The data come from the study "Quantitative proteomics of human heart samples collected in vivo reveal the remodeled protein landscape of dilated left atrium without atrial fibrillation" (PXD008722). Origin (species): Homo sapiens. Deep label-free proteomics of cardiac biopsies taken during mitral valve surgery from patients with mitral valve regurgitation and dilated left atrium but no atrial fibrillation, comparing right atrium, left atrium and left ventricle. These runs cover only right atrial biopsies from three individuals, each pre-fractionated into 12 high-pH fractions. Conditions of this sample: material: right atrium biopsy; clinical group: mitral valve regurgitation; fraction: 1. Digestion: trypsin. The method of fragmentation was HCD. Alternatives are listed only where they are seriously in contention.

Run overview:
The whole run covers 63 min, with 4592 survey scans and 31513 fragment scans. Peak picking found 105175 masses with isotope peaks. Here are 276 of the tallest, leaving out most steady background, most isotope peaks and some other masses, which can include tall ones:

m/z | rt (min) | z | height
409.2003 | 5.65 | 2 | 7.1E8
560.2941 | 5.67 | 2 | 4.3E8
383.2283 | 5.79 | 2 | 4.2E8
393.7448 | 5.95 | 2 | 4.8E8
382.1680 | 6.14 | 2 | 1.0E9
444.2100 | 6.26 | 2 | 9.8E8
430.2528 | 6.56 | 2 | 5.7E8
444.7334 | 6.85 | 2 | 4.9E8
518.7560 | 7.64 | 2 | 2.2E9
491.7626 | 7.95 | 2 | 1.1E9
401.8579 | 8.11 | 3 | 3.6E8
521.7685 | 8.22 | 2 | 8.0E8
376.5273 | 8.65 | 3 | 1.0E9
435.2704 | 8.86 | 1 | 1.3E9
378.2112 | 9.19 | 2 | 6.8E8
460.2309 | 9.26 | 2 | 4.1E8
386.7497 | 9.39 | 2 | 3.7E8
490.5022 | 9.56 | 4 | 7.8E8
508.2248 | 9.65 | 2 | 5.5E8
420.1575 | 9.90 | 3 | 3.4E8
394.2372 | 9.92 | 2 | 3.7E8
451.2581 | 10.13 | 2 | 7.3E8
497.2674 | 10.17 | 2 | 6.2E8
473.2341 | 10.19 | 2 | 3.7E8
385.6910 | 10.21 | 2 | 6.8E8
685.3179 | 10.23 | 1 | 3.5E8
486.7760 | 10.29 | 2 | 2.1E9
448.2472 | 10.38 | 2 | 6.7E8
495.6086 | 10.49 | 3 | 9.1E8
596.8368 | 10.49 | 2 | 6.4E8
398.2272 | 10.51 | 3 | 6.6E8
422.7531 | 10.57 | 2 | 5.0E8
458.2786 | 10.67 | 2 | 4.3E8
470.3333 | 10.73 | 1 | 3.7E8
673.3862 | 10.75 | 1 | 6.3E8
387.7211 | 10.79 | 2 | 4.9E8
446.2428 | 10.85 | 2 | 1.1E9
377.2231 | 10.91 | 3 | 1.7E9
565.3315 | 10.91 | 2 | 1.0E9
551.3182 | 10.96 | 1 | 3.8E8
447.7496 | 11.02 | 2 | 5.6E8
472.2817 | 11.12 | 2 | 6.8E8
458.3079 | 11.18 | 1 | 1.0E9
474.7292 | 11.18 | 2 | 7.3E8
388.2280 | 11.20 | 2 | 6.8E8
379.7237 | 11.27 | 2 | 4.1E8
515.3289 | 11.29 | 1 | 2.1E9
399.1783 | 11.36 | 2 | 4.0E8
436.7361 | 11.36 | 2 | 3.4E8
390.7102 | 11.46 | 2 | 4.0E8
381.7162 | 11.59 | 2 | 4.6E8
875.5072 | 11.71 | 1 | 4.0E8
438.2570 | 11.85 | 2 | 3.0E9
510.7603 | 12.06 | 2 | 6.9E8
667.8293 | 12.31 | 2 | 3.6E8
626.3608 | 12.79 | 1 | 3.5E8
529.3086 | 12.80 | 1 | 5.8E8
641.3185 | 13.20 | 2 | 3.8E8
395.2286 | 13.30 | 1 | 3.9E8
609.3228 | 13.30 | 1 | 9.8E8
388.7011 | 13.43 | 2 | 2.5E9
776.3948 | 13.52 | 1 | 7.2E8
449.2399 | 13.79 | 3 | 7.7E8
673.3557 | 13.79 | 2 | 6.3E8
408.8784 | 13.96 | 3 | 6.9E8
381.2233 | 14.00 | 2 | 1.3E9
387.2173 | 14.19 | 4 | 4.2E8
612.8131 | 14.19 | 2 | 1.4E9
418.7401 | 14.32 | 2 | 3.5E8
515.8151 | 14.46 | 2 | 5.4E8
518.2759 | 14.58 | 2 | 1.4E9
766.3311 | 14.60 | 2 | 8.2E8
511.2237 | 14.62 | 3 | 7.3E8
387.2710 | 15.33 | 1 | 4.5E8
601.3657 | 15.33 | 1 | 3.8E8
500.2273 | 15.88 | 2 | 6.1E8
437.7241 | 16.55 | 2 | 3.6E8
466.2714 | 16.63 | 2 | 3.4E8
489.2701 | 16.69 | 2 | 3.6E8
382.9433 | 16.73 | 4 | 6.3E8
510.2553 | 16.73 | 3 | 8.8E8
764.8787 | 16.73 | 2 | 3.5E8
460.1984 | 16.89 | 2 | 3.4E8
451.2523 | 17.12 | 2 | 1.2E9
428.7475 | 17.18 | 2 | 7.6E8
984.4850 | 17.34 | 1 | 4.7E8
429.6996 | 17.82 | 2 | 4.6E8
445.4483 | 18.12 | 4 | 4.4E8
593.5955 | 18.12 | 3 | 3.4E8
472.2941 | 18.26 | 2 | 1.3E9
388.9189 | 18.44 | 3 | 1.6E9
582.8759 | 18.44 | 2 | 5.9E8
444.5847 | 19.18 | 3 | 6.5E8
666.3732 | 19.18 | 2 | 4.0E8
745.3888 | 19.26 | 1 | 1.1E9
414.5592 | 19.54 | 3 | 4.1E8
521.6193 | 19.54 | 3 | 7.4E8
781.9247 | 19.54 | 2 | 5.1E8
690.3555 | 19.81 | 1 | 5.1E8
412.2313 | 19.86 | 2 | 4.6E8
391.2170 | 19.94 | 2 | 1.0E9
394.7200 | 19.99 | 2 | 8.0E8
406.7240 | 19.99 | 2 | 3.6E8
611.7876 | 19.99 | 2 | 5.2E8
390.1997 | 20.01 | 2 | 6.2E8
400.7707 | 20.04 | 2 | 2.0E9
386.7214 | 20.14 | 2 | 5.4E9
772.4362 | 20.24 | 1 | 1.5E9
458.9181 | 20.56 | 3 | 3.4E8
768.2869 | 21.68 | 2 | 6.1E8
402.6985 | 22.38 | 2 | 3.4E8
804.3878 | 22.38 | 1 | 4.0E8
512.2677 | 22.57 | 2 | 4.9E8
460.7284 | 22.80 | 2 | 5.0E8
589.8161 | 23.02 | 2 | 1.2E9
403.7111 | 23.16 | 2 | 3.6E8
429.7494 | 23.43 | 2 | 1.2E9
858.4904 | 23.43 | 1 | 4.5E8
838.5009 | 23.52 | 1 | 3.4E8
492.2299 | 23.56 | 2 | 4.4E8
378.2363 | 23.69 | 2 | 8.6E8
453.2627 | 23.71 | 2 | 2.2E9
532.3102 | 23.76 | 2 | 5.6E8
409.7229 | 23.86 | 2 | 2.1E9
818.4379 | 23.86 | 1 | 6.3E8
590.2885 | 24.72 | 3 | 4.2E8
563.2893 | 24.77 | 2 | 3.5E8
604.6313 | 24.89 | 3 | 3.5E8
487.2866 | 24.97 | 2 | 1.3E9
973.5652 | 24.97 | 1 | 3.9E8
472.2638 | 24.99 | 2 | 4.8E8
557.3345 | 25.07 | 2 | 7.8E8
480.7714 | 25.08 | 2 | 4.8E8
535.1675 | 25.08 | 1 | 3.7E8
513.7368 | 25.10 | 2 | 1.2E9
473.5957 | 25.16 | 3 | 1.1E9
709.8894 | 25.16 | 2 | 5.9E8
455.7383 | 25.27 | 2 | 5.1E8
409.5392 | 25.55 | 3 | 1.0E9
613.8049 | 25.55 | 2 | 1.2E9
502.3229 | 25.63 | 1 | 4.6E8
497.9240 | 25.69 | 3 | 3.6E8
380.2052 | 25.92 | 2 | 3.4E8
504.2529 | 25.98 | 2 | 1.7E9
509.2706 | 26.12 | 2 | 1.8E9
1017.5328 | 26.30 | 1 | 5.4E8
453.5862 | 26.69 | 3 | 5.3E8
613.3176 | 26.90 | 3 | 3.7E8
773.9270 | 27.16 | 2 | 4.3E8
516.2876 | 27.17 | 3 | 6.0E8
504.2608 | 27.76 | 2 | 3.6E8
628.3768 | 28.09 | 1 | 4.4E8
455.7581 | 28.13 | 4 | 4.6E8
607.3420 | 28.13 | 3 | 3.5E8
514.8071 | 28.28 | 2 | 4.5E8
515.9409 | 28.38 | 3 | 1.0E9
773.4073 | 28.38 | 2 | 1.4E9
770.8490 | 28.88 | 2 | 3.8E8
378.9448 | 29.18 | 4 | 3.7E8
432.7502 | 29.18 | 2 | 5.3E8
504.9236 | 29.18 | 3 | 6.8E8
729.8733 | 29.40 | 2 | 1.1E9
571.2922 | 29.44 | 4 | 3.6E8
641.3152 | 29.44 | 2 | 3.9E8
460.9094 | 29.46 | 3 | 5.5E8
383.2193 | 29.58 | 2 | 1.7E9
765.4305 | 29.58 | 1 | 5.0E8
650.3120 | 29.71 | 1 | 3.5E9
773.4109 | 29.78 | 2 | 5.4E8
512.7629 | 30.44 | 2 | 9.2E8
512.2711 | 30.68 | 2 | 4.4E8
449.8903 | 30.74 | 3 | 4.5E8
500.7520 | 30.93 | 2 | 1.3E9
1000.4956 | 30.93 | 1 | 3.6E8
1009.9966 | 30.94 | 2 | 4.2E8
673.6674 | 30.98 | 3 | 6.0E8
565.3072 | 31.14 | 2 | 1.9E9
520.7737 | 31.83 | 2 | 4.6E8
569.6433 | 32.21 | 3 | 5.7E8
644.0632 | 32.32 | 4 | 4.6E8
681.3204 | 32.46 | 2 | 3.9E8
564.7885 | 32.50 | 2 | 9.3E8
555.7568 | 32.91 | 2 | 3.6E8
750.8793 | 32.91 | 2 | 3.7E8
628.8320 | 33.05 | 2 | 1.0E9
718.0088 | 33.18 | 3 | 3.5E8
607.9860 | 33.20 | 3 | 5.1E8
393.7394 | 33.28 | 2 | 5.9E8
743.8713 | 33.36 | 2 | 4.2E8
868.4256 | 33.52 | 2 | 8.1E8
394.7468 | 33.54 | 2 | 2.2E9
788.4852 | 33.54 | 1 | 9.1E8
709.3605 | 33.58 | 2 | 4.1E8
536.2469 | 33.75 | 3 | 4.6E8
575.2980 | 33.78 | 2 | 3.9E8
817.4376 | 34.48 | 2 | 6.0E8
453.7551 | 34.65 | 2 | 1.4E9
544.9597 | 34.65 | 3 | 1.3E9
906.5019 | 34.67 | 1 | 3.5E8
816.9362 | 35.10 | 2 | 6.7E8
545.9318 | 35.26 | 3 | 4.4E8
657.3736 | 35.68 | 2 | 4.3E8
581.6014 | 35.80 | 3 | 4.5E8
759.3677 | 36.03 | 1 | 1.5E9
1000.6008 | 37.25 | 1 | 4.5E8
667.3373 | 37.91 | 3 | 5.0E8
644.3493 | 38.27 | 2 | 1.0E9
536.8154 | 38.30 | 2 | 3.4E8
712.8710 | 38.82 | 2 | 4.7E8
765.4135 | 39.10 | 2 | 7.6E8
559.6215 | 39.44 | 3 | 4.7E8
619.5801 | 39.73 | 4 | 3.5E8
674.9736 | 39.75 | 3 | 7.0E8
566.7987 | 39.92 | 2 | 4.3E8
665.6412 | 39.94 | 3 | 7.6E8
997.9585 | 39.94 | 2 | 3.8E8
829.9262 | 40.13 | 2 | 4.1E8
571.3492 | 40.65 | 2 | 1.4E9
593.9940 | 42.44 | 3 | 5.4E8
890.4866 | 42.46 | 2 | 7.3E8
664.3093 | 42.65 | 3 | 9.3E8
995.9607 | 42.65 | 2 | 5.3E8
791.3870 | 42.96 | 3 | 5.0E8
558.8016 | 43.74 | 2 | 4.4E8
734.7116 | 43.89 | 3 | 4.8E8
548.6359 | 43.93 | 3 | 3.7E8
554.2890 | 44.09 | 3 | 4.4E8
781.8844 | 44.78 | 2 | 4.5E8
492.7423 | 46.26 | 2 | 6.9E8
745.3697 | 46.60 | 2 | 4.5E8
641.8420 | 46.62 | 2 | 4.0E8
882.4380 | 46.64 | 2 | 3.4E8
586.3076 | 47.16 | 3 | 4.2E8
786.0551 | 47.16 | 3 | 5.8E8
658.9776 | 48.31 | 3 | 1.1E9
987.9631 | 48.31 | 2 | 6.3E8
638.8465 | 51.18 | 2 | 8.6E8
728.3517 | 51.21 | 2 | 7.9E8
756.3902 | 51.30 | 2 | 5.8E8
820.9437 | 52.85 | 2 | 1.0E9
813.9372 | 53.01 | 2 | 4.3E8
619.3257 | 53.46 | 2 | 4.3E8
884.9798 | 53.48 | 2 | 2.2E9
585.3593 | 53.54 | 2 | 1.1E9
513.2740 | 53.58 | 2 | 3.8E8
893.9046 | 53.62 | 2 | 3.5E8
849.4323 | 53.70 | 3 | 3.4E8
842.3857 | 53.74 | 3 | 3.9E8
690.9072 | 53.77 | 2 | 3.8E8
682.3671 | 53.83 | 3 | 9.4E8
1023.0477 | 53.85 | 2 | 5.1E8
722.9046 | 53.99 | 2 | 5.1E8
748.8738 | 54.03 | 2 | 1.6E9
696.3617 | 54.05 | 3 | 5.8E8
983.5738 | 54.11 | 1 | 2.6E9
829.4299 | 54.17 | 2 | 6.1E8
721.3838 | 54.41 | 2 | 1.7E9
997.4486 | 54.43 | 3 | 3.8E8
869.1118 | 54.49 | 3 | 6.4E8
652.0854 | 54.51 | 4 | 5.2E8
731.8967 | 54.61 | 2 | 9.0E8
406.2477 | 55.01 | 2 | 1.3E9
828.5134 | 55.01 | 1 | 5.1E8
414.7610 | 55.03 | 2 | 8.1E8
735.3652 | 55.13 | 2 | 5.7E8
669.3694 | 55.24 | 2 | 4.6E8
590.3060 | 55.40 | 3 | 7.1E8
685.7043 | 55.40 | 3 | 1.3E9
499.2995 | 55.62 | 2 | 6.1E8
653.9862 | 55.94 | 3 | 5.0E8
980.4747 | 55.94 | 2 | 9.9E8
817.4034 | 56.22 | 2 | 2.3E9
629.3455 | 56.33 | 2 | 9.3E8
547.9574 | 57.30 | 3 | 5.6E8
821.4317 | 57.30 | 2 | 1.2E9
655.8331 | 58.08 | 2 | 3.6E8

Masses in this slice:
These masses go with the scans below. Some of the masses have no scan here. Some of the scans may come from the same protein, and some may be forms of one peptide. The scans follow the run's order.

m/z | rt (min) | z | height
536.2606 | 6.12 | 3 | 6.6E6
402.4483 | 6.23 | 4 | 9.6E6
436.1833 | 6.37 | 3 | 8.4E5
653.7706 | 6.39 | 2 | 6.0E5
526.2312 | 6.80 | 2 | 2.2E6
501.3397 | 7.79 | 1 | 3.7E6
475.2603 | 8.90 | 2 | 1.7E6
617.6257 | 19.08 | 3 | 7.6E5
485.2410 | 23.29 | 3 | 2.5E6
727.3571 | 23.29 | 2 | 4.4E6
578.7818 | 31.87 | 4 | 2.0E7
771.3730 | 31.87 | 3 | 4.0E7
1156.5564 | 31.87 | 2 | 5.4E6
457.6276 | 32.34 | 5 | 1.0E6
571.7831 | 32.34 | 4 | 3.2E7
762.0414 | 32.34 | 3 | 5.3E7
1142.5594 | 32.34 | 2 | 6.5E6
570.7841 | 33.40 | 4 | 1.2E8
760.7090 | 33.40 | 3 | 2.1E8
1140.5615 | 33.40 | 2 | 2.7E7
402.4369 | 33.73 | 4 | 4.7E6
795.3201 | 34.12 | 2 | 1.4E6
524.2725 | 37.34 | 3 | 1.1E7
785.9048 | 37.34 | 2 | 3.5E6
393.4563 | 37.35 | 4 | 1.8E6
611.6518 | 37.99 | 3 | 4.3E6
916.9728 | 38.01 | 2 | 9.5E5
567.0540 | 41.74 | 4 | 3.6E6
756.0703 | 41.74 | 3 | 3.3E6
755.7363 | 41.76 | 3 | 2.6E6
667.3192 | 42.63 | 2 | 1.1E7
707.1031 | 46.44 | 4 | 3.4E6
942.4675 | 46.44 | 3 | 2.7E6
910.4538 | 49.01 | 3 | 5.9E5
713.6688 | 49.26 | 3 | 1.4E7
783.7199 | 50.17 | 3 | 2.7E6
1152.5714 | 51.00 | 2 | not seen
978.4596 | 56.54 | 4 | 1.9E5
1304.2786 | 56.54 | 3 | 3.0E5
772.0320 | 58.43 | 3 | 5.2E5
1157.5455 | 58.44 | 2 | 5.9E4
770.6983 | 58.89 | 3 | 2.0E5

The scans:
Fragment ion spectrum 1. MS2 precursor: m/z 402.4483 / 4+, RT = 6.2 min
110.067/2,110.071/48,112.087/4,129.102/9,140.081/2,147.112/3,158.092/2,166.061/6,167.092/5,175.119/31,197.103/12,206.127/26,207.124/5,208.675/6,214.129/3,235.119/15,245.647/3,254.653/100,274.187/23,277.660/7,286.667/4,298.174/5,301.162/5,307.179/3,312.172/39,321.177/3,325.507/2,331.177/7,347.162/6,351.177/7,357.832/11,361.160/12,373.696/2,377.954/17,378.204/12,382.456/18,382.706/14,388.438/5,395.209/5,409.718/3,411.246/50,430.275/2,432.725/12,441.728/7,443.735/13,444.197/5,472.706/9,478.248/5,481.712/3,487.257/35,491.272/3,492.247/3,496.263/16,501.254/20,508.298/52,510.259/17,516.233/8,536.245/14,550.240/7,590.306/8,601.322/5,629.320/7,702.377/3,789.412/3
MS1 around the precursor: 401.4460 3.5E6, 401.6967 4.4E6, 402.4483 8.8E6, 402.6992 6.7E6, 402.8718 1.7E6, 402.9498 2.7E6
Match: GRSPRS[+79.9663]PSGHPHVR
How sure: 0.98
Other contenders: -
Labelled peaks:
110.071 Imm-H
112.087 Imm-R-17
158.092 y1-17
175.119 y1
197.103 b2-17
206.127 y3^2
207.124 internal HP-28
214.129 b2
235.119 internal HP
254.653 y4^2
274.187 y2
277.660 b5^2
301.162 b3
312.172 b6-98^2
361.160 b6^2
377.954 precursor-98^4
378.204 precursor-98^4 M+1
395.209 y7^2
411.246 y3
432.725 b9-98^2
443.735 y8^2
444.197 b8-18^2
472.706 b9-18^2
478.248 y9-98^2
481.712 b9^2
491.272 y4-17
501.254 b10-98^2
508.298 y4
550.240 b10^2
702.377 y6
789.412 y7

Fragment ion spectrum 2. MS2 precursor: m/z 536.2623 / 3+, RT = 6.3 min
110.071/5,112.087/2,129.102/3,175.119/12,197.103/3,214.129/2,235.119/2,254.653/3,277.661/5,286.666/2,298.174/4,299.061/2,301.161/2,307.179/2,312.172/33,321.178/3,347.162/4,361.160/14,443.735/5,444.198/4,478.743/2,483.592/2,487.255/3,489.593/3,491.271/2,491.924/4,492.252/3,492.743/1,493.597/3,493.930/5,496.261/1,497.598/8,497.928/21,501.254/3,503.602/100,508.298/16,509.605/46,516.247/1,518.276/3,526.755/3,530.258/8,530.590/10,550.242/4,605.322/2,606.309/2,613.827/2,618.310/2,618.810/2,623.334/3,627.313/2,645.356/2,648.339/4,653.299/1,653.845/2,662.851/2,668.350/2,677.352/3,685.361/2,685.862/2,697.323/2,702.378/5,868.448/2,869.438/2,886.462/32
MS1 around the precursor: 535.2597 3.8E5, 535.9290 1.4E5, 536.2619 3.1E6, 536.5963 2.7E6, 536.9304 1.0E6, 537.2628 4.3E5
The same neutral mass as scan 1, at another charge and at about the same time. Recurring here: that scan's b5^2, b6^2, b10^2, y1, y4, y4^2, y6 and y8^2.
Match: GRSPRS[+79.9663]PSGHPHVR
How sure: 0.95
Other contenders: -
Labelled peaks:
110.071 Imm-H
112.087 Imm-R-17
175.119 y1
197.103 b2-17
214.129 b2
235.119 internal HP
254.653 y4^2
277.661 b5^2
301.161 b3
312.172 b6-98^2
361.160 b6^2
443.735 y8^2
444.198 b8-18^2
491.271 y4-17
501.254 b10-98^2
503.602 precursor-98^3
508.298 y4
530.258 precursor-18^3
530.590 precursor-17^3
550.242 b10^2
618.310 b12-98^2
618.810 b12-98^2 M+1
623.334 b6-98
645.356 y5
648.339 y12-98^2
697.323 y12^2
702.378 y6
868.448 y8-18
869.438 y8-17
886.462 y8

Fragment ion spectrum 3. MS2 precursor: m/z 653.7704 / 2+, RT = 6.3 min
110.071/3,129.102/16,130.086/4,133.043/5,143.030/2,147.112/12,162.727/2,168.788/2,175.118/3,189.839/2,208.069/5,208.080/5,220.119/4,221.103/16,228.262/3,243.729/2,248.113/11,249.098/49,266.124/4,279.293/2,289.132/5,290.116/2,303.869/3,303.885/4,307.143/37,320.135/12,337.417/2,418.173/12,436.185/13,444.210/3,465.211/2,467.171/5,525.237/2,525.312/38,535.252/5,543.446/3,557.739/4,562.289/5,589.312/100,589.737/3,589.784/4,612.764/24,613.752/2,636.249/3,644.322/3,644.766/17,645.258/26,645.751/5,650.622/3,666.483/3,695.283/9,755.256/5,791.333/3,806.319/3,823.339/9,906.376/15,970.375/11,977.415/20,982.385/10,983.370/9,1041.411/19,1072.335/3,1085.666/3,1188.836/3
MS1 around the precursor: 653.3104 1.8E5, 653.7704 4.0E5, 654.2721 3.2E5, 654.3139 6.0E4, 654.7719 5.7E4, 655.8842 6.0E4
Match: QHAM[+15.9949]QC[+57.0215]VQ[+0.9840]C[+57.0215]K
How sure: 0.99
Other contenders: -
Labelled peaks:
110.071 Imm-H
129.102 y1-18
130.086 y1-17
133.043 Imm-C(cam)
147.112 y1
248.113 b2-18
249.098 b2-17
266.124 b2
289.132 y2-18
290.116 y2-17
307.143 y2
320.135 b3-17
418.173 y3-18
436.185 y3
467.171 b4-17
535.252 y4
557.739 y9-64^2
589.737 y9^2
644.766 precursor-18^2
645.258 precursor-17^2
695.283 y5
755.256 b6-17
806.319 y6-17
823.339 y6
906.376 y7-64
970.375 y7
977.415 y8-64
982.385 b8-18
983.370 b8-17
1041.411 y8

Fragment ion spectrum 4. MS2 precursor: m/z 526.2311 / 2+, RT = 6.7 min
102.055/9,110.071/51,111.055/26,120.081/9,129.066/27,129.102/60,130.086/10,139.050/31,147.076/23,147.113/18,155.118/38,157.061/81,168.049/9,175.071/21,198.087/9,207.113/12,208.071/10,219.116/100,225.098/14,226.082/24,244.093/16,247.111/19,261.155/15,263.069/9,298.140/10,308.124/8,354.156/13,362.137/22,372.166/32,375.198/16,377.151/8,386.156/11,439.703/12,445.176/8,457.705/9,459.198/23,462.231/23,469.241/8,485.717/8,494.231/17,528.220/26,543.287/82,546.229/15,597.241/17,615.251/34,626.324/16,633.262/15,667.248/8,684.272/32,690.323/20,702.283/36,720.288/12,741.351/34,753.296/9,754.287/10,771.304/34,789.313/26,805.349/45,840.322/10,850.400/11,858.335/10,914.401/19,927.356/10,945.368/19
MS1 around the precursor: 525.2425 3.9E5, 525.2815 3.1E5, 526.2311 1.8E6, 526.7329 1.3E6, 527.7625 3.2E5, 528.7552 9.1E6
Match: M[+15.9949]VDM[+15.9949]PANNK
How sure: 0.99
Other contenders: -
Labelled peaks:
129.102 y1-18
130.086 y1-17
147.113 y1
219.116 a2
247.111 b2
261.155 y2
298.140 b3-64
362.137 b3
375.198 y3
445.176 b4-64
494.231 precursor-64^2
543.287 y5
626.324 y6-64
690.323 y6
741.351 y7-64
805.349 y7

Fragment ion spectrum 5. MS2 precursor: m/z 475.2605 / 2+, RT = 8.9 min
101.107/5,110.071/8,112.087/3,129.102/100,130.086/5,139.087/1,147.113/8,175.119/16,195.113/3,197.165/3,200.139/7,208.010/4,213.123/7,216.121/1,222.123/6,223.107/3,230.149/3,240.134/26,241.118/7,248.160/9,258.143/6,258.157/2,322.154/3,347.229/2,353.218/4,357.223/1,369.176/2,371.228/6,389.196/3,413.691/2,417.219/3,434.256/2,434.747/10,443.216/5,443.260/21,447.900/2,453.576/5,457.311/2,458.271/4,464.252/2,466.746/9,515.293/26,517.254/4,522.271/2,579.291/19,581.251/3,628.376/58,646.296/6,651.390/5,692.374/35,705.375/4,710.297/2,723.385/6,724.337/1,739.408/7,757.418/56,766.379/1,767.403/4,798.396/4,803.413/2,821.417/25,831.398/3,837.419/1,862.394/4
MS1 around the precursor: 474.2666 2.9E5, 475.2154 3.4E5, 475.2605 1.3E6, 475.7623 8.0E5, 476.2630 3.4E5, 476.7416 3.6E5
Match: KELGTVM[+15.9949]R
How sure: 0.99
Other contenders: -
Labelled peaks:
101.107 a1
112.087 Imm-R-17
175.119 y1
230.149 a2
240.134 b2-18
241.118 b2-17
258.143 b2
258.157 y2-64
322.154 y2
353.218 b3-18
357.223 y3-64
371.228 b3
443.260 precursor-64^2
458.271 y4-64
466.746 precursor-17^2
515.293 y5-64
522.271 y4
579.291 y5
628.376 y6-64
692.374 y6
757.418 y7-64
803.413 y7-18
821.417 y7

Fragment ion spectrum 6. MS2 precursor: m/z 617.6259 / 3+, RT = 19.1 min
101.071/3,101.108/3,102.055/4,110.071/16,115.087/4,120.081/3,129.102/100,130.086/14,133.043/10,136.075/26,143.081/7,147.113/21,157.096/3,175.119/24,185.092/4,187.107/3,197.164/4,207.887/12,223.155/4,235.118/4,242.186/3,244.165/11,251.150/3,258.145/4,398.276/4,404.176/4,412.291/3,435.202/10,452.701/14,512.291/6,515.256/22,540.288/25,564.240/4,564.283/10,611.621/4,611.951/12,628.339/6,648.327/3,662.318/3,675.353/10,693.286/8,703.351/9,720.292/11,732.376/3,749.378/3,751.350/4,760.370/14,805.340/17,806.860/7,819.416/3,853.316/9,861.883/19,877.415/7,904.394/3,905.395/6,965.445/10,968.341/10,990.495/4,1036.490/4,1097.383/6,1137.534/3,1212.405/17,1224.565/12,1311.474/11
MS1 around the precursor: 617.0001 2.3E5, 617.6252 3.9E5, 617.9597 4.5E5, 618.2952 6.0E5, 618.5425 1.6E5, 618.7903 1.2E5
Match: KLGLKVDEDC[+57.0215]EEC[+57.0215]QK
How sure: 0.99
Other contenders: -
Labelled peaks:
101.071 Imm-Q
101.108 a1
102.055 Imm-E
129.102 y1-18
130.086 y1-17
133.043 Imm-C(cam)
147.113 y1
242.186 b2
258.145 y2-17
398.276 internal GLKV
412.291 b4
435.202 y3
564.240 y4
611.621 precursor-18^3
611.951 precursor-17^3
693.286 y5
720.292 y11^2
805.340 y13^2
853.316 y6
861.883 y14^2
968.341 y7
1097.383 y8
1212.405 y9
1311.474 y10

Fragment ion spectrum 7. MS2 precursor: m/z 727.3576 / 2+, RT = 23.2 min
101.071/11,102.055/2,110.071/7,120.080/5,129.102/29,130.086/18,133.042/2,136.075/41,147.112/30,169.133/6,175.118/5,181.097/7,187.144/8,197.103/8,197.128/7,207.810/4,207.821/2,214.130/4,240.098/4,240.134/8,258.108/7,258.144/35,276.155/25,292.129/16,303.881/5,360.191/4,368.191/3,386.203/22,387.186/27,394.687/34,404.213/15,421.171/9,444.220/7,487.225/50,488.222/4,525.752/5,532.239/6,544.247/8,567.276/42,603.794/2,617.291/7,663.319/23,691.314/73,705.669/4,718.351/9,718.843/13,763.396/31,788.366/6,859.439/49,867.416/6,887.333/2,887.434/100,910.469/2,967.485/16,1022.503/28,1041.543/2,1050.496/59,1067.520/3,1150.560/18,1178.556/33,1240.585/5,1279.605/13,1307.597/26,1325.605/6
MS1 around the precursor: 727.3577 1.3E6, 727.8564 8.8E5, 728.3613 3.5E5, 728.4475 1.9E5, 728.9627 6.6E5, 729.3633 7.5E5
Match: GRASDGFPVYQEK
How sure: 0.99
Other contenders: -
Labelled peaks:
101.071 Imm-Q
102.055 Imm-E
120.080 Imm-F
129.102 y1-18
130.086 y1-17
136.075 Imm-Y
147.112 y1
169.133 internal PV-28
197.103 b2-17
197.128 internal PV
214.130 b2
240.098 internal QE-18
258.108 internal QE
258.144 y2-18
276.155 y2
292.129 internal YQ
360.191 internal PVY
386.203 y3-18
387.186 y3-17
394.687 b8^2
404.213 y3
421.171 internal YQE
444.220 b9^2
487.225 b5
525.752 b10^2
544.247 b6
567.276 y4
617.291 internal PVYQE
663.319 a7
691.314 b7
718.351 precursor-18^2
718.843 precursor-17^2
763.396 y6
788.366 b8
859.439 a9
887.434 b9
910.469 y7
967.485 y8
1022.503 a10
1050.496 b10
1150.560 a11
1178.556 b11
1240.585 y11
1279.605 a12
1307.597 b12

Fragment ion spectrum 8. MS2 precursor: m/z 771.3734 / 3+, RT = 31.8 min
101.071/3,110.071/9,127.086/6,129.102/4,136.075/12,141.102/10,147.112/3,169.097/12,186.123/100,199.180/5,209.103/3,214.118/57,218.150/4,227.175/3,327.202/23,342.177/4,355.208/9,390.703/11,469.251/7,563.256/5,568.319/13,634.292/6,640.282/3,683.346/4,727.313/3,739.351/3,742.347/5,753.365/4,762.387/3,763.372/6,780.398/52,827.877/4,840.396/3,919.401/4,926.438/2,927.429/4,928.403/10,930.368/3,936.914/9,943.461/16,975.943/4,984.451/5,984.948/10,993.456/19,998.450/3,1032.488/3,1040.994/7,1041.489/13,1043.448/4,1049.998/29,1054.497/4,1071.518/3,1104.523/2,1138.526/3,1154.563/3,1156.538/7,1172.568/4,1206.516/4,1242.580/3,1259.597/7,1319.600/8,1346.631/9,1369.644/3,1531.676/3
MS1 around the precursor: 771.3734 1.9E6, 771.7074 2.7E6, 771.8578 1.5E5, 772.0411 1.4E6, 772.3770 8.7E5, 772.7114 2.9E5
Match: NVIIW[+31.9898]GNHSSTQYPDVNHAK
How sure: 0.90
Other contenders: -
Labelled peaks:
101.071 Imm-Q
110.071 Imm-H
129.102 y1-18
136.075 Imm-Y
147.112 y1
186.123 a2
199.180 internal II-28
209.103 internal HA
214.118 b2
218.150 y2
227.175 internal II
327.202 b3
342.177 y6^2
355.208 y3
390.703 y7^2
469.251 y4
563.256 internal PDVNH
568.319 y5
634.292 internal PDVNHA
683.346 y6
742.347 y13^2
762.387 y7-18
763.372 y7-17
780.398 y7
827.877 y15^2
926.438 y8-17
928.403 y16-17^2
936.914 y16^2
943.461 y8
984.451 y17-18^2
984.948 y17-17^2
993.456 y17^2
1040.994 y18-18^2
1041.489 y18-17^2
1049.998 y18^2
1054.497 y9-17
1071.518 y9
1154.563 y10-18
1172.568 y10
1242.580 y11-17
1259.597 y11
1346.631 y12
1369.644 b12

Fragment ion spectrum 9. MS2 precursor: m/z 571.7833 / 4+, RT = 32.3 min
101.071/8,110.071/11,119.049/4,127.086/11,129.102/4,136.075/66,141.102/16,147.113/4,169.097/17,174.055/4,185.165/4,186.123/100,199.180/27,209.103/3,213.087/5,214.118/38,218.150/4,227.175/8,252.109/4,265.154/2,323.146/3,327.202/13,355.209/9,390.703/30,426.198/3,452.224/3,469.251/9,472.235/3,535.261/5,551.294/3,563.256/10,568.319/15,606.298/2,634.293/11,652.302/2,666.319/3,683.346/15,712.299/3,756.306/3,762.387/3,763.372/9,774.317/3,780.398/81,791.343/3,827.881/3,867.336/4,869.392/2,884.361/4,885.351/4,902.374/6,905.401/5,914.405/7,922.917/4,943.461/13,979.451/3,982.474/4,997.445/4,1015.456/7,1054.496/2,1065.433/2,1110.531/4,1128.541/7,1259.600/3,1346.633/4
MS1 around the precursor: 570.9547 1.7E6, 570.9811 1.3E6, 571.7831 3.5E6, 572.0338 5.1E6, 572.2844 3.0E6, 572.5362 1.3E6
Compared with scan 8, the neutral mass is about 27.99 Da lighter. Recurring here: that scan's y5, y6, y7, y7^2, y8, y11, y12 and y15^2. Shifted by that mass, divided by the ion's charge: that scan's y16^2 to 922.917, y17^2 to 979.451.
Match: NVIIW[+3.9949]GNHSSTQYPDVNHAK
How sure: 0.90
Other contenders: -
Labelled peaks:
101.071 Imm-Q
110.071 Imm-H
129.102 y1-18
136.075 Imm-Y
147.113 y1
186.123 a2
199.180 internal II-28
209.103 internal HA
213.087 internal PD
214.118 b2
218.150 y2
227.175 internal II
252.109 internal NH
323.146 internal NHA
327.202 b3
355.209 y3
390.703 y7^2
426.198 internal PDVN
452.224 y4-17
469.251 y4
472.235 y8^2
551.294 y5-17
563.256 internal PDVNH
568.319 y5
634.293 internal PDVNHA
666.319 y6-17
683.346 y6
762.387 y7-18
763.372 y7-17
780.398 y7
827.881 y15^2
914.405 y16-17^2
922.917 y16^2
943.461 y8
979.451 y17^2
1054.496 y9-17
1259.600 y11
1346.633 y12

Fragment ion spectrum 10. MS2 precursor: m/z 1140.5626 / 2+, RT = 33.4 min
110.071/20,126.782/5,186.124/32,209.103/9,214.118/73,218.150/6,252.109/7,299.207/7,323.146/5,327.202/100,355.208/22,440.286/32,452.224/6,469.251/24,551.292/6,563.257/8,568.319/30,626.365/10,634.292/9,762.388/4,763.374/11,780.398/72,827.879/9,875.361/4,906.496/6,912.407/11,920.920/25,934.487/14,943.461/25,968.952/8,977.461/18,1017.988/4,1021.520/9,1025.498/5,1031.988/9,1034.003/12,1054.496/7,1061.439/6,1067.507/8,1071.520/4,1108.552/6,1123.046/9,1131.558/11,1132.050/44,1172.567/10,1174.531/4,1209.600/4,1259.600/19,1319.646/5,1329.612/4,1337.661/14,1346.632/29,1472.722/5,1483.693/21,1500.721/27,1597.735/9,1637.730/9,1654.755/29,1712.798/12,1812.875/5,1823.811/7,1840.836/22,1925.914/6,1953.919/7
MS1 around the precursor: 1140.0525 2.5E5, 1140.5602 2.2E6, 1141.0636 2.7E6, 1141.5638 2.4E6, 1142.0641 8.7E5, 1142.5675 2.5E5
Against scan 9, this peptide measures about 3.99 Da lighter. The peaks in common include scan 9's y3, y4, y5, y7, y8, y11, y12 and y15^2. Shifted by that mass, divided by the ion's charge: scan 9's y16^2 to 920.920, y17^2 to 977.461.
Match: NVIIWGNHSSTQYPDVNHAK
How sure: 0.99
Other contenders: -
Labelled peaks:
110.071 Imm-H
186.124 a2
209.103 internal HA
214.118 b2
218.150 y2
252.109 internal NH
299.207 a3
323.146 internal NHA
327.202 b3
355.208 y3
440.286 b4
452.224 y4-17
469.251 y4
551.292 y5-17
563.257 internal PDVNH
568.319 y5
626.365 b5
634.292 internal PDVNHA
762.388 y7-18
763.374 y7-17
780.398 y7
827.879 y15^2
906.496 a8
912.407 y16-17^2
920.920 y16^2
934.487 b8
943.461 y8
968.952 y17-17^2
977.461 y17^2
1021.520 b9
1025.498 y18-17^2
1031.988 b18^2
1034.003 y18^2
1054.496 y9-17
1067.507 b19^2
1071.520 y9
1108.552 b10
1131.558 precursor-18^2
1132.050 precursor-17^2
1172.567 y10
1209.600 b11
1259.600 y11
1319.646 b12-18
1329.612 y12-17
1337.661 b12
1346.632 y12
1472.722 a13
1483.693 y13
1500.721 b13
1597.735 y14
1637.730 y15-17
1654.755 y15
1712.798 b15
1823.811 y16-17
1840.836 y16
1925.914 b17
1953.919 y17

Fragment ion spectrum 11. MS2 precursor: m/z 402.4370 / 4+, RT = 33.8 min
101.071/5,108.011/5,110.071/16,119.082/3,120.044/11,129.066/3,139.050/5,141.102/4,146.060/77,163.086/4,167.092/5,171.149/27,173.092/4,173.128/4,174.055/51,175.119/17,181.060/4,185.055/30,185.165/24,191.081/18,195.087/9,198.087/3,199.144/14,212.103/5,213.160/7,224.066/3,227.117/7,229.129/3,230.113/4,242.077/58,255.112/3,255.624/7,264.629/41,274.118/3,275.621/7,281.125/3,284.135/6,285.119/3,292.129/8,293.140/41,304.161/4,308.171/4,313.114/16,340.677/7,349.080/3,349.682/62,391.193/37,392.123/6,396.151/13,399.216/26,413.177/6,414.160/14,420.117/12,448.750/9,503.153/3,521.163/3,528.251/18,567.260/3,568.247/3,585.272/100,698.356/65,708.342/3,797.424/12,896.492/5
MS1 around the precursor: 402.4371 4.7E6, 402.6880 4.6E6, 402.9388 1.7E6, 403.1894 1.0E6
Match: not identified

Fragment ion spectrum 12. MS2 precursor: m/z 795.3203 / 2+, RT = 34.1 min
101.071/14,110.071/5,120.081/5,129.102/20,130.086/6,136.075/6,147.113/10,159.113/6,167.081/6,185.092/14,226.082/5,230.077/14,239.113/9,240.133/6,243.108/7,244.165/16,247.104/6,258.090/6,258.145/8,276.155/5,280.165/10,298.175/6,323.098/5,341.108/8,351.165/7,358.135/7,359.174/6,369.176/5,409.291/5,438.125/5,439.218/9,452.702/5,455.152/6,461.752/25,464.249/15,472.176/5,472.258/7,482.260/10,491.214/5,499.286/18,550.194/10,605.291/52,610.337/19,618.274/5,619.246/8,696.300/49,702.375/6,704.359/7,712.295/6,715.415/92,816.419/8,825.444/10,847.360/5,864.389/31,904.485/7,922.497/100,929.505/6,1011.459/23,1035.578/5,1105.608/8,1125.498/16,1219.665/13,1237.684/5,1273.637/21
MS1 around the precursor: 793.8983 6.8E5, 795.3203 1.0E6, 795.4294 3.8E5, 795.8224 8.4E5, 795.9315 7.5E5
Match: no peptide assigned

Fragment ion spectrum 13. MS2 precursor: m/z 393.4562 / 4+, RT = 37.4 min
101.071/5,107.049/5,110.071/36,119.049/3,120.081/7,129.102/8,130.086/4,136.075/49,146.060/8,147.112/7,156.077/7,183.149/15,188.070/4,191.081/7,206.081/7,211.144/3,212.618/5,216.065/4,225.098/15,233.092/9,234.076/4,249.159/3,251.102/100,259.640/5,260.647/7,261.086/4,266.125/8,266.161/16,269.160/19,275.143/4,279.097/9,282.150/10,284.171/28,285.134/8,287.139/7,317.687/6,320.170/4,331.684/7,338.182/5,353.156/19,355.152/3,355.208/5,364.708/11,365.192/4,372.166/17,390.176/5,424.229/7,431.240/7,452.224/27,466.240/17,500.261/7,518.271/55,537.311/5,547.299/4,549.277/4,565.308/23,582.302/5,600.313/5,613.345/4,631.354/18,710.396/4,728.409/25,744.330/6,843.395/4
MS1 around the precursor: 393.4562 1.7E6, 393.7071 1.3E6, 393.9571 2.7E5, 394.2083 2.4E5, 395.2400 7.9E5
Match: DYLSHQVPISFHK
How sure: 0.99
Other contenders: -
Labelled peaks:
101.071 Imm-Q
110.071 Imm-H
120.081 Imm-F
129.102 y1-18
130.086 y1-17
136.075 Imm-Y
147.112 y1
183.149 internal PI-28
211.144 internal PI
225.098 internal SH
251.102 a2
259.640 y4^2
261.086 b2-18
266.125 internal HQ
266.161 y2-18
279.097 b2
284.171 y2
285.134 internal FH
320.170 internal LSH-18
338.182 internal LSH
353.156 internal SHQ
364.708 y6^2
365.192 internal HQV
372.166 internal SFH
431.240 y3
452.224 internal SHQV
466.240 internal LSHQ
500.261 y4-18
518.271 y4
582.302 internal PISFH
613.345 y5-18
631.354 y5
710.396 y6-18
728.409 y6
744.330 b6
843.395 b7

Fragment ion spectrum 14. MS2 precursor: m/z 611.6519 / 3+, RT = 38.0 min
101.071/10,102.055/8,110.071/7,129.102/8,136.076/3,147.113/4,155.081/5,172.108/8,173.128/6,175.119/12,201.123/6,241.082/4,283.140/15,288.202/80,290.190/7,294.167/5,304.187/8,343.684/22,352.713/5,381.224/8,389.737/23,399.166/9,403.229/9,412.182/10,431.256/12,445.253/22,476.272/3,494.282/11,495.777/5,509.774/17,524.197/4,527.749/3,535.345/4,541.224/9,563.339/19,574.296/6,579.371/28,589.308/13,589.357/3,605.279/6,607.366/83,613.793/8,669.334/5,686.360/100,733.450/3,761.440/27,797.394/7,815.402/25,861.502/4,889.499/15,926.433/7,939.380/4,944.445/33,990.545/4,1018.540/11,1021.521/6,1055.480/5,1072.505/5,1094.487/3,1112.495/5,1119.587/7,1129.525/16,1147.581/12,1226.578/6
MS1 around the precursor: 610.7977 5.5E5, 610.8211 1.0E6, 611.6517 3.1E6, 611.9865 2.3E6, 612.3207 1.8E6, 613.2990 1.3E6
Match: HRVTLPGQEEPWDIR
How sure: 0.99
Other contenders: -
Labelled peaks:
101.071 Imm-Q
102.055 Imm-E
110.071 Imm-H
155.081 internal PG
173.128 internal VT-28
175.119 y1
201.123 internal VT
283.140 internal PGQ
288.202 y2
294.167 b2
304.187 b5^2
343.684 y5^2
352.713 b6^2
381.224 b7^2
399.166 internal PWD
403.229 y3
412.182 internal PGQE
445.253 b8^2
476.272 b4-18
494.282 b4
509.774 b9^2
527.749 y8-18^2
541.224 internal PGQEE
574.296 b10^2
579.371 a5
589.308 y4
589.357 b5-18
605.279 y10-17^2
607.366 b5
613.793 y10^2
669.334 y5-17
686.360 y5
733.450 a7
761.440 b7
797.394 y6-18
815.402 y6
861.502 a8
889.499 b8
926.433 y7-18
944.445 y7
990.545 a9
1018.540 b9
1055.480 y8-17
1072.505 y8
1112.495 y9-17
1119.587 a10
1129.525 y9
1147.581 b10
1226.578 y10

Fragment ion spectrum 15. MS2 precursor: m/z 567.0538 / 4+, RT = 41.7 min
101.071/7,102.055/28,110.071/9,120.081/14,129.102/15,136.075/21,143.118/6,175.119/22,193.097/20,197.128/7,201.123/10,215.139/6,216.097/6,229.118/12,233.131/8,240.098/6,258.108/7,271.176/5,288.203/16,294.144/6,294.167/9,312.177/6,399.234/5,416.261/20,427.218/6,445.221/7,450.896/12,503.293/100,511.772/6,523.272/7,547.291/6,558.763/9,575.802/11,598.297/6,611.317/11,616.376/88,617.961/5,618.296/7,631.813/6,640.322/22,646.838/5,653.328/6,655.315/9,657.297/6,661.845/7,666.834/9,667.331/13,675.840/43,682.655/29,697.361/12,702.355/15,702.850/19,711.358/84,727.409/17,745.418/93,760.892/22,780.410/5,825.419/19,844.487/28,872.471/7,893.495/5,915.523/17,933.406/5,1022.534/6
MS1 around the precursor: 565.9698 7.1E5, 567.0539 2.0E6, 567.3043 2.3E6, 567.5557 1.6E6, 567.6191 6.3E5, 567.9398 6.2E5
Match: HRTQKEIEQEAAVELSQLR
How sure: 0.99
Other contenders: -
Labelled peaks:
101.071 Imm-Q
102.055 Imm-E
110.071 Imm-H
175.119 y1
201.123 internal LS
216.097 internal SQ
229.118 internal VE
240.098 internal EQ-18
258.108 internal EQ
271.176 y2-17
288.203 y2
294.167 b2
399.234 y3-17
416.261 y3
427.218 b10^3
450.896 b11^3
503.293 y4
511.772 b8^2
523.272 b4
575.802 b9^2
616.376 y5
631.813 b10-17^2
640.322 b10^2
666.834 b11-18^2
667.331 b11-17^2
675.840 b11^2
702.355 b12-18^2
702.850 b12-17^2
711.358 b12^2
727.409 y6-18
745.418 y6
760.892 b13^2
780.410 b6
825.419 b14^2
844.487 y7
893.495 b7
915.523 y8
1022.534 b8

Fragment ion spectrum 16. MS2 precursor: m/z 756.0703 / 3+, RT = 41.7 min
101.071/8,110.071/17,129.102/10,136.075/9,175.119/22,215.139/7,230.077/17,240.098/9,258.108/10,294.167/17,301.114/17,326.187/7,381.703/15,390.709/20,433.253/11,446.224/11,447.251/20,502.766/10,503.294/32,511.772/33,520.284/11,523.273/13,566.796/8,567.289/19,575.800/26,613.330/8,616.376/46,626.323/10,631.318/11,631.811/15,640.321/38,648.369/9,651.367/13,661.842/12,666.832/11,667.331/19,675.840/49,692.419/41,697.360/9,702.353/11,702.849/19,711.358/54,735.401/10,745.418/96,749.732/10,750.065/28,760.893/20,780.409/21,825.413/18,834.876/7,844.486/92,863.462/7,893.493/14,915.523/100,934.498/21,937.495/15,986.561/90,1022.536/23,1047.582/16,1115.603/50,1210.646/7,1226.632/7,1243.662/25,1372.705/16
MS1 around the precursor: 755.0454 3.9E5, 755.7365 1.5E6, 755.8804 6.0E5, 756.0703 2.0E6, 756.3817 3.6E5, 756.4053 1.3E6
Match: HRTQKEIEQEAAVELSQLR with an M+1 precursor
How sure: 0.99
Other contenders: -
Labelled peaks:
101.071 Imm-Q
110.071 Imm-H
175.119 y1
240.098 internal EQ-18
258.108 internal EQ
294.167 b2
326.187 b5^2
381.703 b6-18^2
390.709 b6^2
447.251 b7^2
502.766 b8-18^2
503.294 y4
511.772 b8^2
523.273 b4
566.796 b9-18^2
567.289 b9-17^2
575.800 b9^2
613.330 y11-18^2
616.376 y5
631.318 b10-18^2
631.811 b10-17^2
640.321 b10^2
651.367 b5
666.832 b11-18^2
667.331 b11-17^2
675.840 b11^2
702.353 b12-18^2
702.849 b12-17^2
711.358 b12^2
745.418 y6
749.732 precursor-18^3
750.065 precursor-17^3
760.893 b13^2
780.409 b6
825.413 b14^2
844.486 y7
893.493 b7
915.523 y8
986.561 y9
1022.536 b8
1115.603 y10
1226.632 y11-17
1243.662 y11
1372.705 y12

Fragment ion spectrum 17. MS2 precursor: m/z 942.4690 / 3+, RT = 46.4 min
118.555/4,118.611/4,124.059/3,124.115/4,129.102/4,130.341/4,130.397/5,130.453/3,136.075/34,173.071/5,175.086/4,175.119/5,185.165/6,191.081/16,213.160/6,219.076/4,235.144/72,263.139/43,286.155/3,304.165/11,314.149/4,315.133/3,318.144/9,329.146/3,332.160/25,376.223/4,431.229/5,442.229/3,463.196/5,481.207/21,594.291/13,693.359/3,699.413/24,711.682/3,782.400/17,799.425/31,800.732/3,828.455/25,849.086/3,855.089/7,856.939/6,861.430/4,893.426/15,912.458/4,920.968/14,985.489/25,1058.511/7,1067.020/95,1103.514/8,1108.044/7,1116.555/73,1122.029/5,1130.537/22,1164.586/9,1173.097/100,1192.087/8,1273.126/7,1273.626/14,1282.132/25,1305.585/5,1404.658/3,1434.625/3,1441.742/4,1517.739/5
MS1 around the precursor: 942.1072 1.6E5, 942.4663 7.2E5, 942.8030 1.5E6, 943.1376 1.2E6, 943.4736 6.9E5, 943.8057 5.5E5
Match: YVW[+31.9898]LVYEQDRPLKC[+57.0215]DEPILSNR
How sure: 0.90
Other contenders: -
Labelled peaks:
136.075 Imm-Y
175.119 y1
185.165 internal LV-28
213.160 internal LV
235.144 a2
263.139 b2
304.165 internal W[+31.9898]L-28
318.144 internal VW[+31.9898]
332.160 internal W[+31.9898]L
376.223 internal LVY
431.229 internal VW[+31.9898]L
463.196 b3-18
481.207 b3
594.291 b4
693.359 b5
699.413 y6
782.400 y19^3
799.425 y13^2
828.455 y7
855.089 y20^3
856.939 y14^2
912.458 y15-17^2
920.968 y15^2
985.489 y16^2
1058.511 y17-17^2
1067.020 y17^2
1103.514 y9
1108.044 y18-17^2
1116.555 y18^2
1164.586 y19-17^2
1173.097 y19^2
1273.126 y20-18^2
1273.626 y20-17^2
1282.132 y20^2
1441.742 y12

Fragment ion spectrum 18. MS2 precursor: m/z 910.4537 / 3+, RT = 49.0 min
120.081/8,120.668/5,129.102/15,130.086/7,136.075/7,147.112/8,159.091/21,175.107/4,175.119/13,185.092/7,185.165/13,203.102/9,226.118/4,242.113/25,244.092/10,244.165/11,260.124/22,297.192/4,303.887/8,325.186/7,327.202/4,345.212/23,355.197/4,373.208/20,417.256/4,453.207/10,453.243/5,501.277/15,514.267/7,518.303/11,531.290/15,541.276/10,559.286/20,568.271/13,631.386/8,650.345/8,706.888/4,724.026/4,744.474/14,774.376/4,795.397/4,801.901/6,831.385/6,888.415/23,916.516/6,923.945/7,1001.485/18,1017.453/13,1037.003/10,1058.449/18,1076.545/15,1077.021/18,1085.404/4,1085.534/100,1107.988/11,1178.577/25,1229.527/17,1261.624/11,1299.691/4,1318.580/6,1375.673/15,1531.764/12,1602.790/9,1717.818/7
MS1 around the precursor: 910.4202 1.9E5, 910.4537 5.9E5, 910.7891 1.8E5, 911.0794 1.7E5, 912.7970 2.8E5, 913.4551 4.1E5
Match: TTGLWPAGVQDAGVNGQC[+57.0215]GDILTNKR with an M+1 precursor
How sure: 0.99
Other contenders: -
Labelled peaks:
159.091 Imm-W
175.107 a2
175.119 y1
185.092 b2-18
203.102 b2
226.118 internal PAG
242.113 b3-18
244.092 internal QD
260.124 b3
325.186 internal PAGV
345.212 a4
355.197 b4-18
373.208 b4
417.256 y3
453.243 internal PAGVQ
501.277 y4-17
518.303 y4
531.290 a5
541.276 b5-18
559.286 b5
568.271 internal PAGVQD
631.386 y5
744.474 y6
801.901 y15^2
916.516 y8
1001.485 y19^2
1037.003 y20^2
1076.545 y9
1077.021 y21-17^2
1085.534 y21^2
1178.577 y22^2
1261.624 y11
1375.673 y12
1531.764 y14
1602.790 y15
1717.818 y16

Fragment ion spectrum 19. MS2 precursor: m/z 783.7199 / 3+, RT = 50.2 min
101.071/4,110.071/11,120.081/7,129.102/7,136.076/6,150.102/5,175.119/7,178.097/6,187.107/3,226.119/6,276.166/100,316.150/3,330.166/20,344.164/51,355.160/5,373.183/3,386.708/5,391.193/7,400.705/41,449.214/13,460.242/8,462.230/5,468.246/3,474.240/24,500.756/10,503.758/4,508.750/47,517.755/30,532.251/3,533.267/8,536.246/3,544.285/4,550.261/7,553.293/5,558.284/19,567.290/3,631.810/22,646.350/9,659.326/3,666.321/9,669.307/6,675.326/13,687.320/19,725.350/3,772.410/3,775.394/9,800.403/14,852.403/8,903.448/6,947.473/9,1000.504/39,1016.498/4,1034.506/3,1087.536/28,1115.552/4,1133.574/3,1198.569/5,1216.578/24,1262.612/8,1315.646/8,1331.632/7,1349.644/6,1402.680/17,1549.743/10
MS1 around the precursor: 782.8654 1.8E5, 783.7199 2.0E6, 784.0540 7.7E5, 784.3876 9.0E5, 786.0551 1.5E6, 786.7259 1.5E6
Match: unidentified

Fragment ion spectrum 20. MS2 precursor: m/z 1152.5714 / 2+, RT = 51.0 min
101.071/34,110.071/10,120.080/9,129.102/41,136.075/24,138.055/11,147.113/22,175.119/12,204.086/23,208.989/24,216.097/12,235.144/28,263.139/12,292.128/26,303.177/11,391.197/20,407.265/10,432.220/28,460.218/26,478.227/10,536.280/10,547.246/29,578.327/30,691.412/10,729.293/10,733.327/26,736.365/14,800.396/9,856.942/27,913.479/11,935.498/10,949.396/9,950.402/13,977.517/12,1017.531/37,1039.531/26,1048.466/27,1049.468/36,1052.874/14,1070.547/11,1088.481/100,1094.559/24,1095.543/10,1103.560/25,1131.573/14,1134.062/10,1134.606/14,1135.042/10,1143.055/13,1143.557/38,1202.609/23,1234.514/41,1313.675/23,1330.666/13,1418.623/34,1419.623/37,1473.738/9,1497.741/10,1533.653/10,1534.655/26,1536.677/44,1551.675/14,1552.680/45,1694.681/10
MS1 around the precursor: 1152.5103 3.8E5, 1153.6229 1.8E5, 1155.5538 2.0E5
Match: no reliable match

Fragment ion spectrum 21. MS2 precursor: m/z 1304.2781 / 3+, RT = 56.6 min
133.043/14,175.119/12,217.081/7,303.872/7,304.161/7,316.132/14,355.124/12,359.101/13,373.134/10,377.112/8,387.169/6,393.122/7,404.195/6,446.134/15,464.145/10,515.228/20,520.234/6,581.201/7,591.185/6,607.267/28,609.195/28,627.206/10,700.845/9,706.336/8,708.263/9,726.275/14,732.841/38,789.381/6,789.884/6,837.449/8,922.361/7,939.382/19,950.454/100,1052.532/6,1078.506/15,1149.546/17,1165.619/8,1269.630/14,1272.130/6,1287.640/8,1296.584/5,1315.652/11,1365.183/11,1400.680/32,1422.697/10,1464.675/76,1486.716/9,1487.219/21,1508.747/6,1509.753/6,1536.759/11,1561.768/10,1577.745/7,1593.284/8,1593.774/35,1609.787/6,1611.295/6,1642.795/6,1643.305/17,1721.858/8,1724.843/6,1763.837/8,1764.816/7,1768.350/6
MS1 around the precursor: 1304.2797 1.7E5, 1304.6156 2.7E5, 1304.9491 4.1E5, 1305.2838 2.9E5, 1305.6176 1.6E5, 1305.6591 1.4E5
Match: DTC[+57.0215]SYVNVEDVSGAISHLSLGEIPAM[+15.9949]AQPFVSSEER
How sure: 0.99
Other contenders: -
Labelled peaks:
133.043 Imm-C(cam)
175.119 y1
217.081 b2
304.161 y2
316.132 internal PAM[+15.9949]
359.101 b3-18
377.112 b3
387.169 internal PAM[+15.9949]A
446.134 b4-18
464.145 b4
515.228 internal PAM[+15.9949]AQ
520.234 y4
607.267 y5
609.195 b5-18
627.206 b5
700.845 y13-64^2
706.336 y6
708.263 b6-18
726.275 b6
732.841 y13^2
789.381 y14^2
789.884 y14^2 M+1
922.361 b8-17
939.382 b8
950.454 y8
1078.506 y9
1149.546 y10
1296.584 y11
1400.680 y13-64
1464.675 y13
1486.716 y28^2
1487.219 y28^2 M+1
1577.745 y14
1593.284 y30^2
1642.795 y31^2
1643.305 y31^2 M+1
1763.837 y16

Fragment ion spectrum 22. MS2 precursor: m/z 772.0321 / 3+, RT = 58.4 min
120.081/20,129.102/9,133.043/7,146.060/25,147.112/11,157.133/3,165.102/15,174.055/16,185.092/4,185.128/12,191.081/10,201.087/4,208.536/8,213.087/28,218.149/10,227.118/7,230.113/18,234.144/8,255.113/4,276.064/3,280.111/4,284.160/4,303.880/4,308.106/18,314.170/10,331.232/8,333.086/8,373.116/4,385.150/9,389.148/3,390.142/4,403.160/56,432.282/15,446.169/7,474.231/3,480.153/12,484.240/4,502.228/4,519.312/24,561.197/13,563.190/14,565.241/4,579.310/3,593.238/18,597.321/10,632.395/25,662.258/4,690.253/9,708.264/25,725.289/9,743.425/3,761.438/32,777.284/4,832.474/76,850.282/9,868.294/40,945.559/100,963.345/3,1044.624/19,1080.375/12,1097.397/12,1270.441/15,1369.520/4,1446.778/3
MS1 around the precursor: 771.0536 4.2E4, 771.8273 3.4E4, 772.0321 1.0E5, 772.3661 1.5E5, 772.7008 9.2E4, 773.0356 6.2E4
Match: FC[+57.0215]GDLDC[+57.0215]PDW[+3.9949]VLAEISTLAK
How sure: 0.90
Other contenders: -
Labelled peaks:
120.081 Imm-F
129.102 y1-18
133.043 Imm-C(cam)
147.112 y1
157.133 internal LA-28
185.092 internal PD-28
185.128 internal LA
201.087 internal AE
213.087 internal PD
218.149 y2
276.064 internal DC[+57.0215]
280.111 a2
308.106 b2
314.170 internal LAE
331.232 y3
333.086 internal C[+57.0215]GD
373.116 internal DC[+57.0215]P
389.148 internal LDC[+57.0215]
403.160 internal PDW[+3.9949]
432.282 y4
446.169 internal C[+57.0215]GDL
480.153 b4
502.228 internal PDW[+3.9949]V
519.312 y5
563.190 internal C[+57.0215]PDW[+3.9949]
565.241 a5
593.238 b5
632.395 y6
690.253 b6-18
708.264 b6
743.425 y7-18
761.438 y7
832.474 y8
850.282 b7-18
868.294 b7
945.559 y9
1044.624 y10
1080.375 b9
1270.441 b10
1369.520 b11
1446.778 y13

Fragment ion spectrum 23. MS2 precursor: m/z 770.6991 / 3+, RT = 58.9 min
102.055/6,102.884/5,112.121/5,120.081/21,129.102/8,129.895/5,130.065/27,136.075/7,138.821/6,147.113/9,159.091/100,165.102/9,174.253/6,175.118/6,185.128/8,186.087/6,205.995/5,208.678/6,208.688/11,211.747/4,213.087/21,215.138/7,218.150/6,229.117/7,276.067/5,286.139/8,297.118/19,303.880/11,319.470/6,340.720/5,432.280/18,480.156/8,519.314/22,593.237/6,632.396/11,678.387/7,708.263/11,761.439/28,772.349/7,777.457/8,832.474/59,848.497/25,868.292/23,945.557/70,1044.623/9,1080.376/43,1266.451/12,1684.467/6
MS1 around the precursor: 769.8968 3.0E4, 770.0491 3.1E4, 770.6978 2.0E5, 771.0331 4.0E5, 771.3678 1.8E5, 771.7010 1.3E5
Relative to scan 22, this peptide measures about 4.00 Da lighter. The peaks in common include scan 22's y2, y4, y5, y6, y7, y8, y9 and y10. Moved by the same mass: that scan's b10 to 1266.451.
Match: FC[+57.0215]GDLDC[+57.0215]PDWVLAEISTLAK
How sure: 0.99
Other contenders: -
Labelled peaks:
102.055 Imm-E
120.081 Imm-F
129.102 y1-18
147.113 y1
159.091 Imm-W
185.128 internal LA
213.087 internal PD
215.138 internal TL
218.150 y2
229.117 internal DL
286.139 internal GDL
432.280 y4
480.156 b4
519.314 y5
593.237 b5
632.396 y6
708.263 b6
761.439 y7
832.474 y8
868.292 b7
945.557 y9
1044.623 y10
1080.376 b9
1266.451 b10

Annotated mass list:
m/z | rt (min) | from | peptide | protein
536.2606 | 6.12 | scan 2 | GRSPRS[+79.9663]PSGHPHVR | PALLD
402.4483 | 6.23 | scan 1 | GRSPRS[+79.9663]PSGHPHVR | PALLD
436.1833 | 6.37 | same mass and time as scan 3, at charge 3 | QHAM[+15.9949]QC[+57.0215]VQ[+0.9840]C[+57.0215]K | FHL2
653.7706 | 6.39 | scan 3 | QHAM[+15.9949]QC[+57.0215]VQ[+0.9840]C[+57.0215]K | FHL2
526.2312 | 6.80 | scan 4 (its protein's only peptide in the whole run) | M[+15.9949]VDM[+15.9949]PANNK | METTL26 (rests on one peptide)
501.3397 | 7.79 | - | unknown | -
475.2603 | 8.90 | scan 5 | KELGTVM[+15.9949]R | CALM1 (or a close relative)
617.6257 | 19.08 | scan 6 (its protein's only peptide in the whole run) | KLGLKVDEDC[+57.0215]EEC[+57.0215]QK | URGCP (rests on one peptide)
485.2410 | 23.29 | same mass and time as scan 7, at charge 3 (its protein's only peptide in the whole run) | GRASDGFPVYQEK | ANKMY2 (rests on one peptide)
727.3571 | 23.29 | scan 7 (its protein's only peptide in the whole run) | GRASDGFPVYQEK | ANKMY2 (rests on one peptide)
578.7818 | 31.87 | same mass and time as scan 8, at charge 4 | NVIIW[+31.9898]GNHSSTQYPDVNHAK | MDH1
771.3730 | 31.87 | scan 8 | NVIIW[+31.9898]GNHSSTQYPDVNHAK | MDH1
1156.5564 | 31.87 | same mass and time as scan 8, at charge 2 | NVIIW[+31.9898]GNHSSTQYPDVNHAK | MDH1
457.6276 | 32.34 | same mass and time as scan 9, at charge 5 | NVIIW[+3.9949]GNHSSTQYPDVNHAK | MDH1
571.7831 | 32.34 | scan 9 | NVIIW[+3.9949]GNHSSTQYPDVNHAK | MDH1
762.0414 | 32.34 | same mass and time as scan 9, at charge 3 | NVIIW[+3.9949]GNHSSTQYPDVNHAK | MDH1
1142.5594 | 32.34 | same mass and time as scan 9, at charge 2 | NVIIW[+3.9949]GNHSSTQYPDVNHAK | MDH1
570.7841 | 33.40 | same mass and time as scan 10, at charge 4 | NVIIWGNHSSTQYPDVNHAK | MDH1
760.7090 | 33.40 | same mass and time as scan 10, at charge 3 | NVIIWGNHSSTQYPDVNHAK | MDH1
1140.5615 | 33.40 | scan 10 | NVIIWGNHSSTQYPDVNHAK | MDH1
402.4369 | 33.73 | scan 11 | unknown | -
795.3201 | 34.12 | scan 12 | unknown | -
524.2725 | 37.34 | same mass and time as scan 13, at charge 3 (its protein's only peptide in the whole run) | DYLSHQVPISFHK | B3GLCT (rests on one peptide)
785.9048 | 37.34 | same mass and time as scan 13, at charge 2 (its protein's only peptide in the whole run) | DYLSHQVPISFHK | B3GLCT (rests on one peptide)
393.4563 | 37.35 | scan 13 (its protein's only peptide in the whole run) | DYLSHQVPISFHK | B3GLCT (rests on one peptide)
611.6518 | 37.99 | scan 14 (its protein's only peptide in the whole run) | HRVTLPGQEEPWDIR | URM1 (rests on one peptide)
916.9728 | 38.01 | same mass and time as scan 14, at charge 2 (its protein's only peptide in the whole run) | HRVTLPGQEEPWDIR | URM1 (rests on one peptide)
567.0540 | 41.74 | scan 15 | HRTQKEIEQEAAVELSQLR | UQCRFS1
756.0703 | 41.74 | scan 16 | HRTQKEIEQEAAVELSQLR with an M+1 precursor | UQCRFS1
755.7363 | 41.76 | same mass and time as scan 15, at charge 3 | HRTQKEIEQEAAVELSQLR | UQCRFS1
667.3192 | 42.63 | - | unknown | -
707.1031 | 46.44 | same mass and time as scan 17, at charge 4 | YVW[+31.9898]LVYEQDRPLKC[+57.0215]DEPILSNR | PEBP1
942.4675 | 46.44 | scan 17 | YVW[+31.9898]LVYEQDRPLKC[+57.0215]DEPILSNR | PEBP1
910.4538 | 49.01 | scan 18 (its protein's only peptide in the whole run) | TTGLWPAGVQDAGVNGQC[+57.0215]GDILTNKR with an M+1 precursor | FHOD3 (rests on one peptide)
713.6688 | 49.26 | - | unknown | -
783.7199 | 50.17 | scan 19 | unknown | -
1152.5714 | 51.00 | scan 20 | unknown | -
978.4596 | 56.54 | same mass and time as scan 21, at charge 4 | DTC[+57.0215]SYVNVEDVSGAISHLSLGEIPAM[+15.9949]AQPFVSSEER | a variant or close relative of GYG1
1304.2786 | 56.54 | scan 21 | DTC[+57.0215]SYVNVEDVSGAISHLSLGEIPAM[+15.9949]AQPFVSSEER | a variant or close relative of GYG1
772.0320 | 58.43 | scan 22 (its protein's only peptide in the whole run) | FC[+57.0215]GDLDC[+57.0215]PDW[+3.9949]VLAEISTLAK | COMMD4 (rests on one peptide)
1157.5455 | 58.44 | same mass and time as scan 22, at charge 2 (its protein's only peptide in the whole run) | FC[+57.0215]GDLDC[+57.0215]PDW[+3.9949]VLAEISTLAK | COMMD4 (rests on one peptide)
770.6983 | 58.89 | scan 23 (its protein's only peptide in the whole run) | FC[+57.0215]GDLDC[+57.0215]PDWVLAEISTLAK | COMMD4 (rests on one peptide)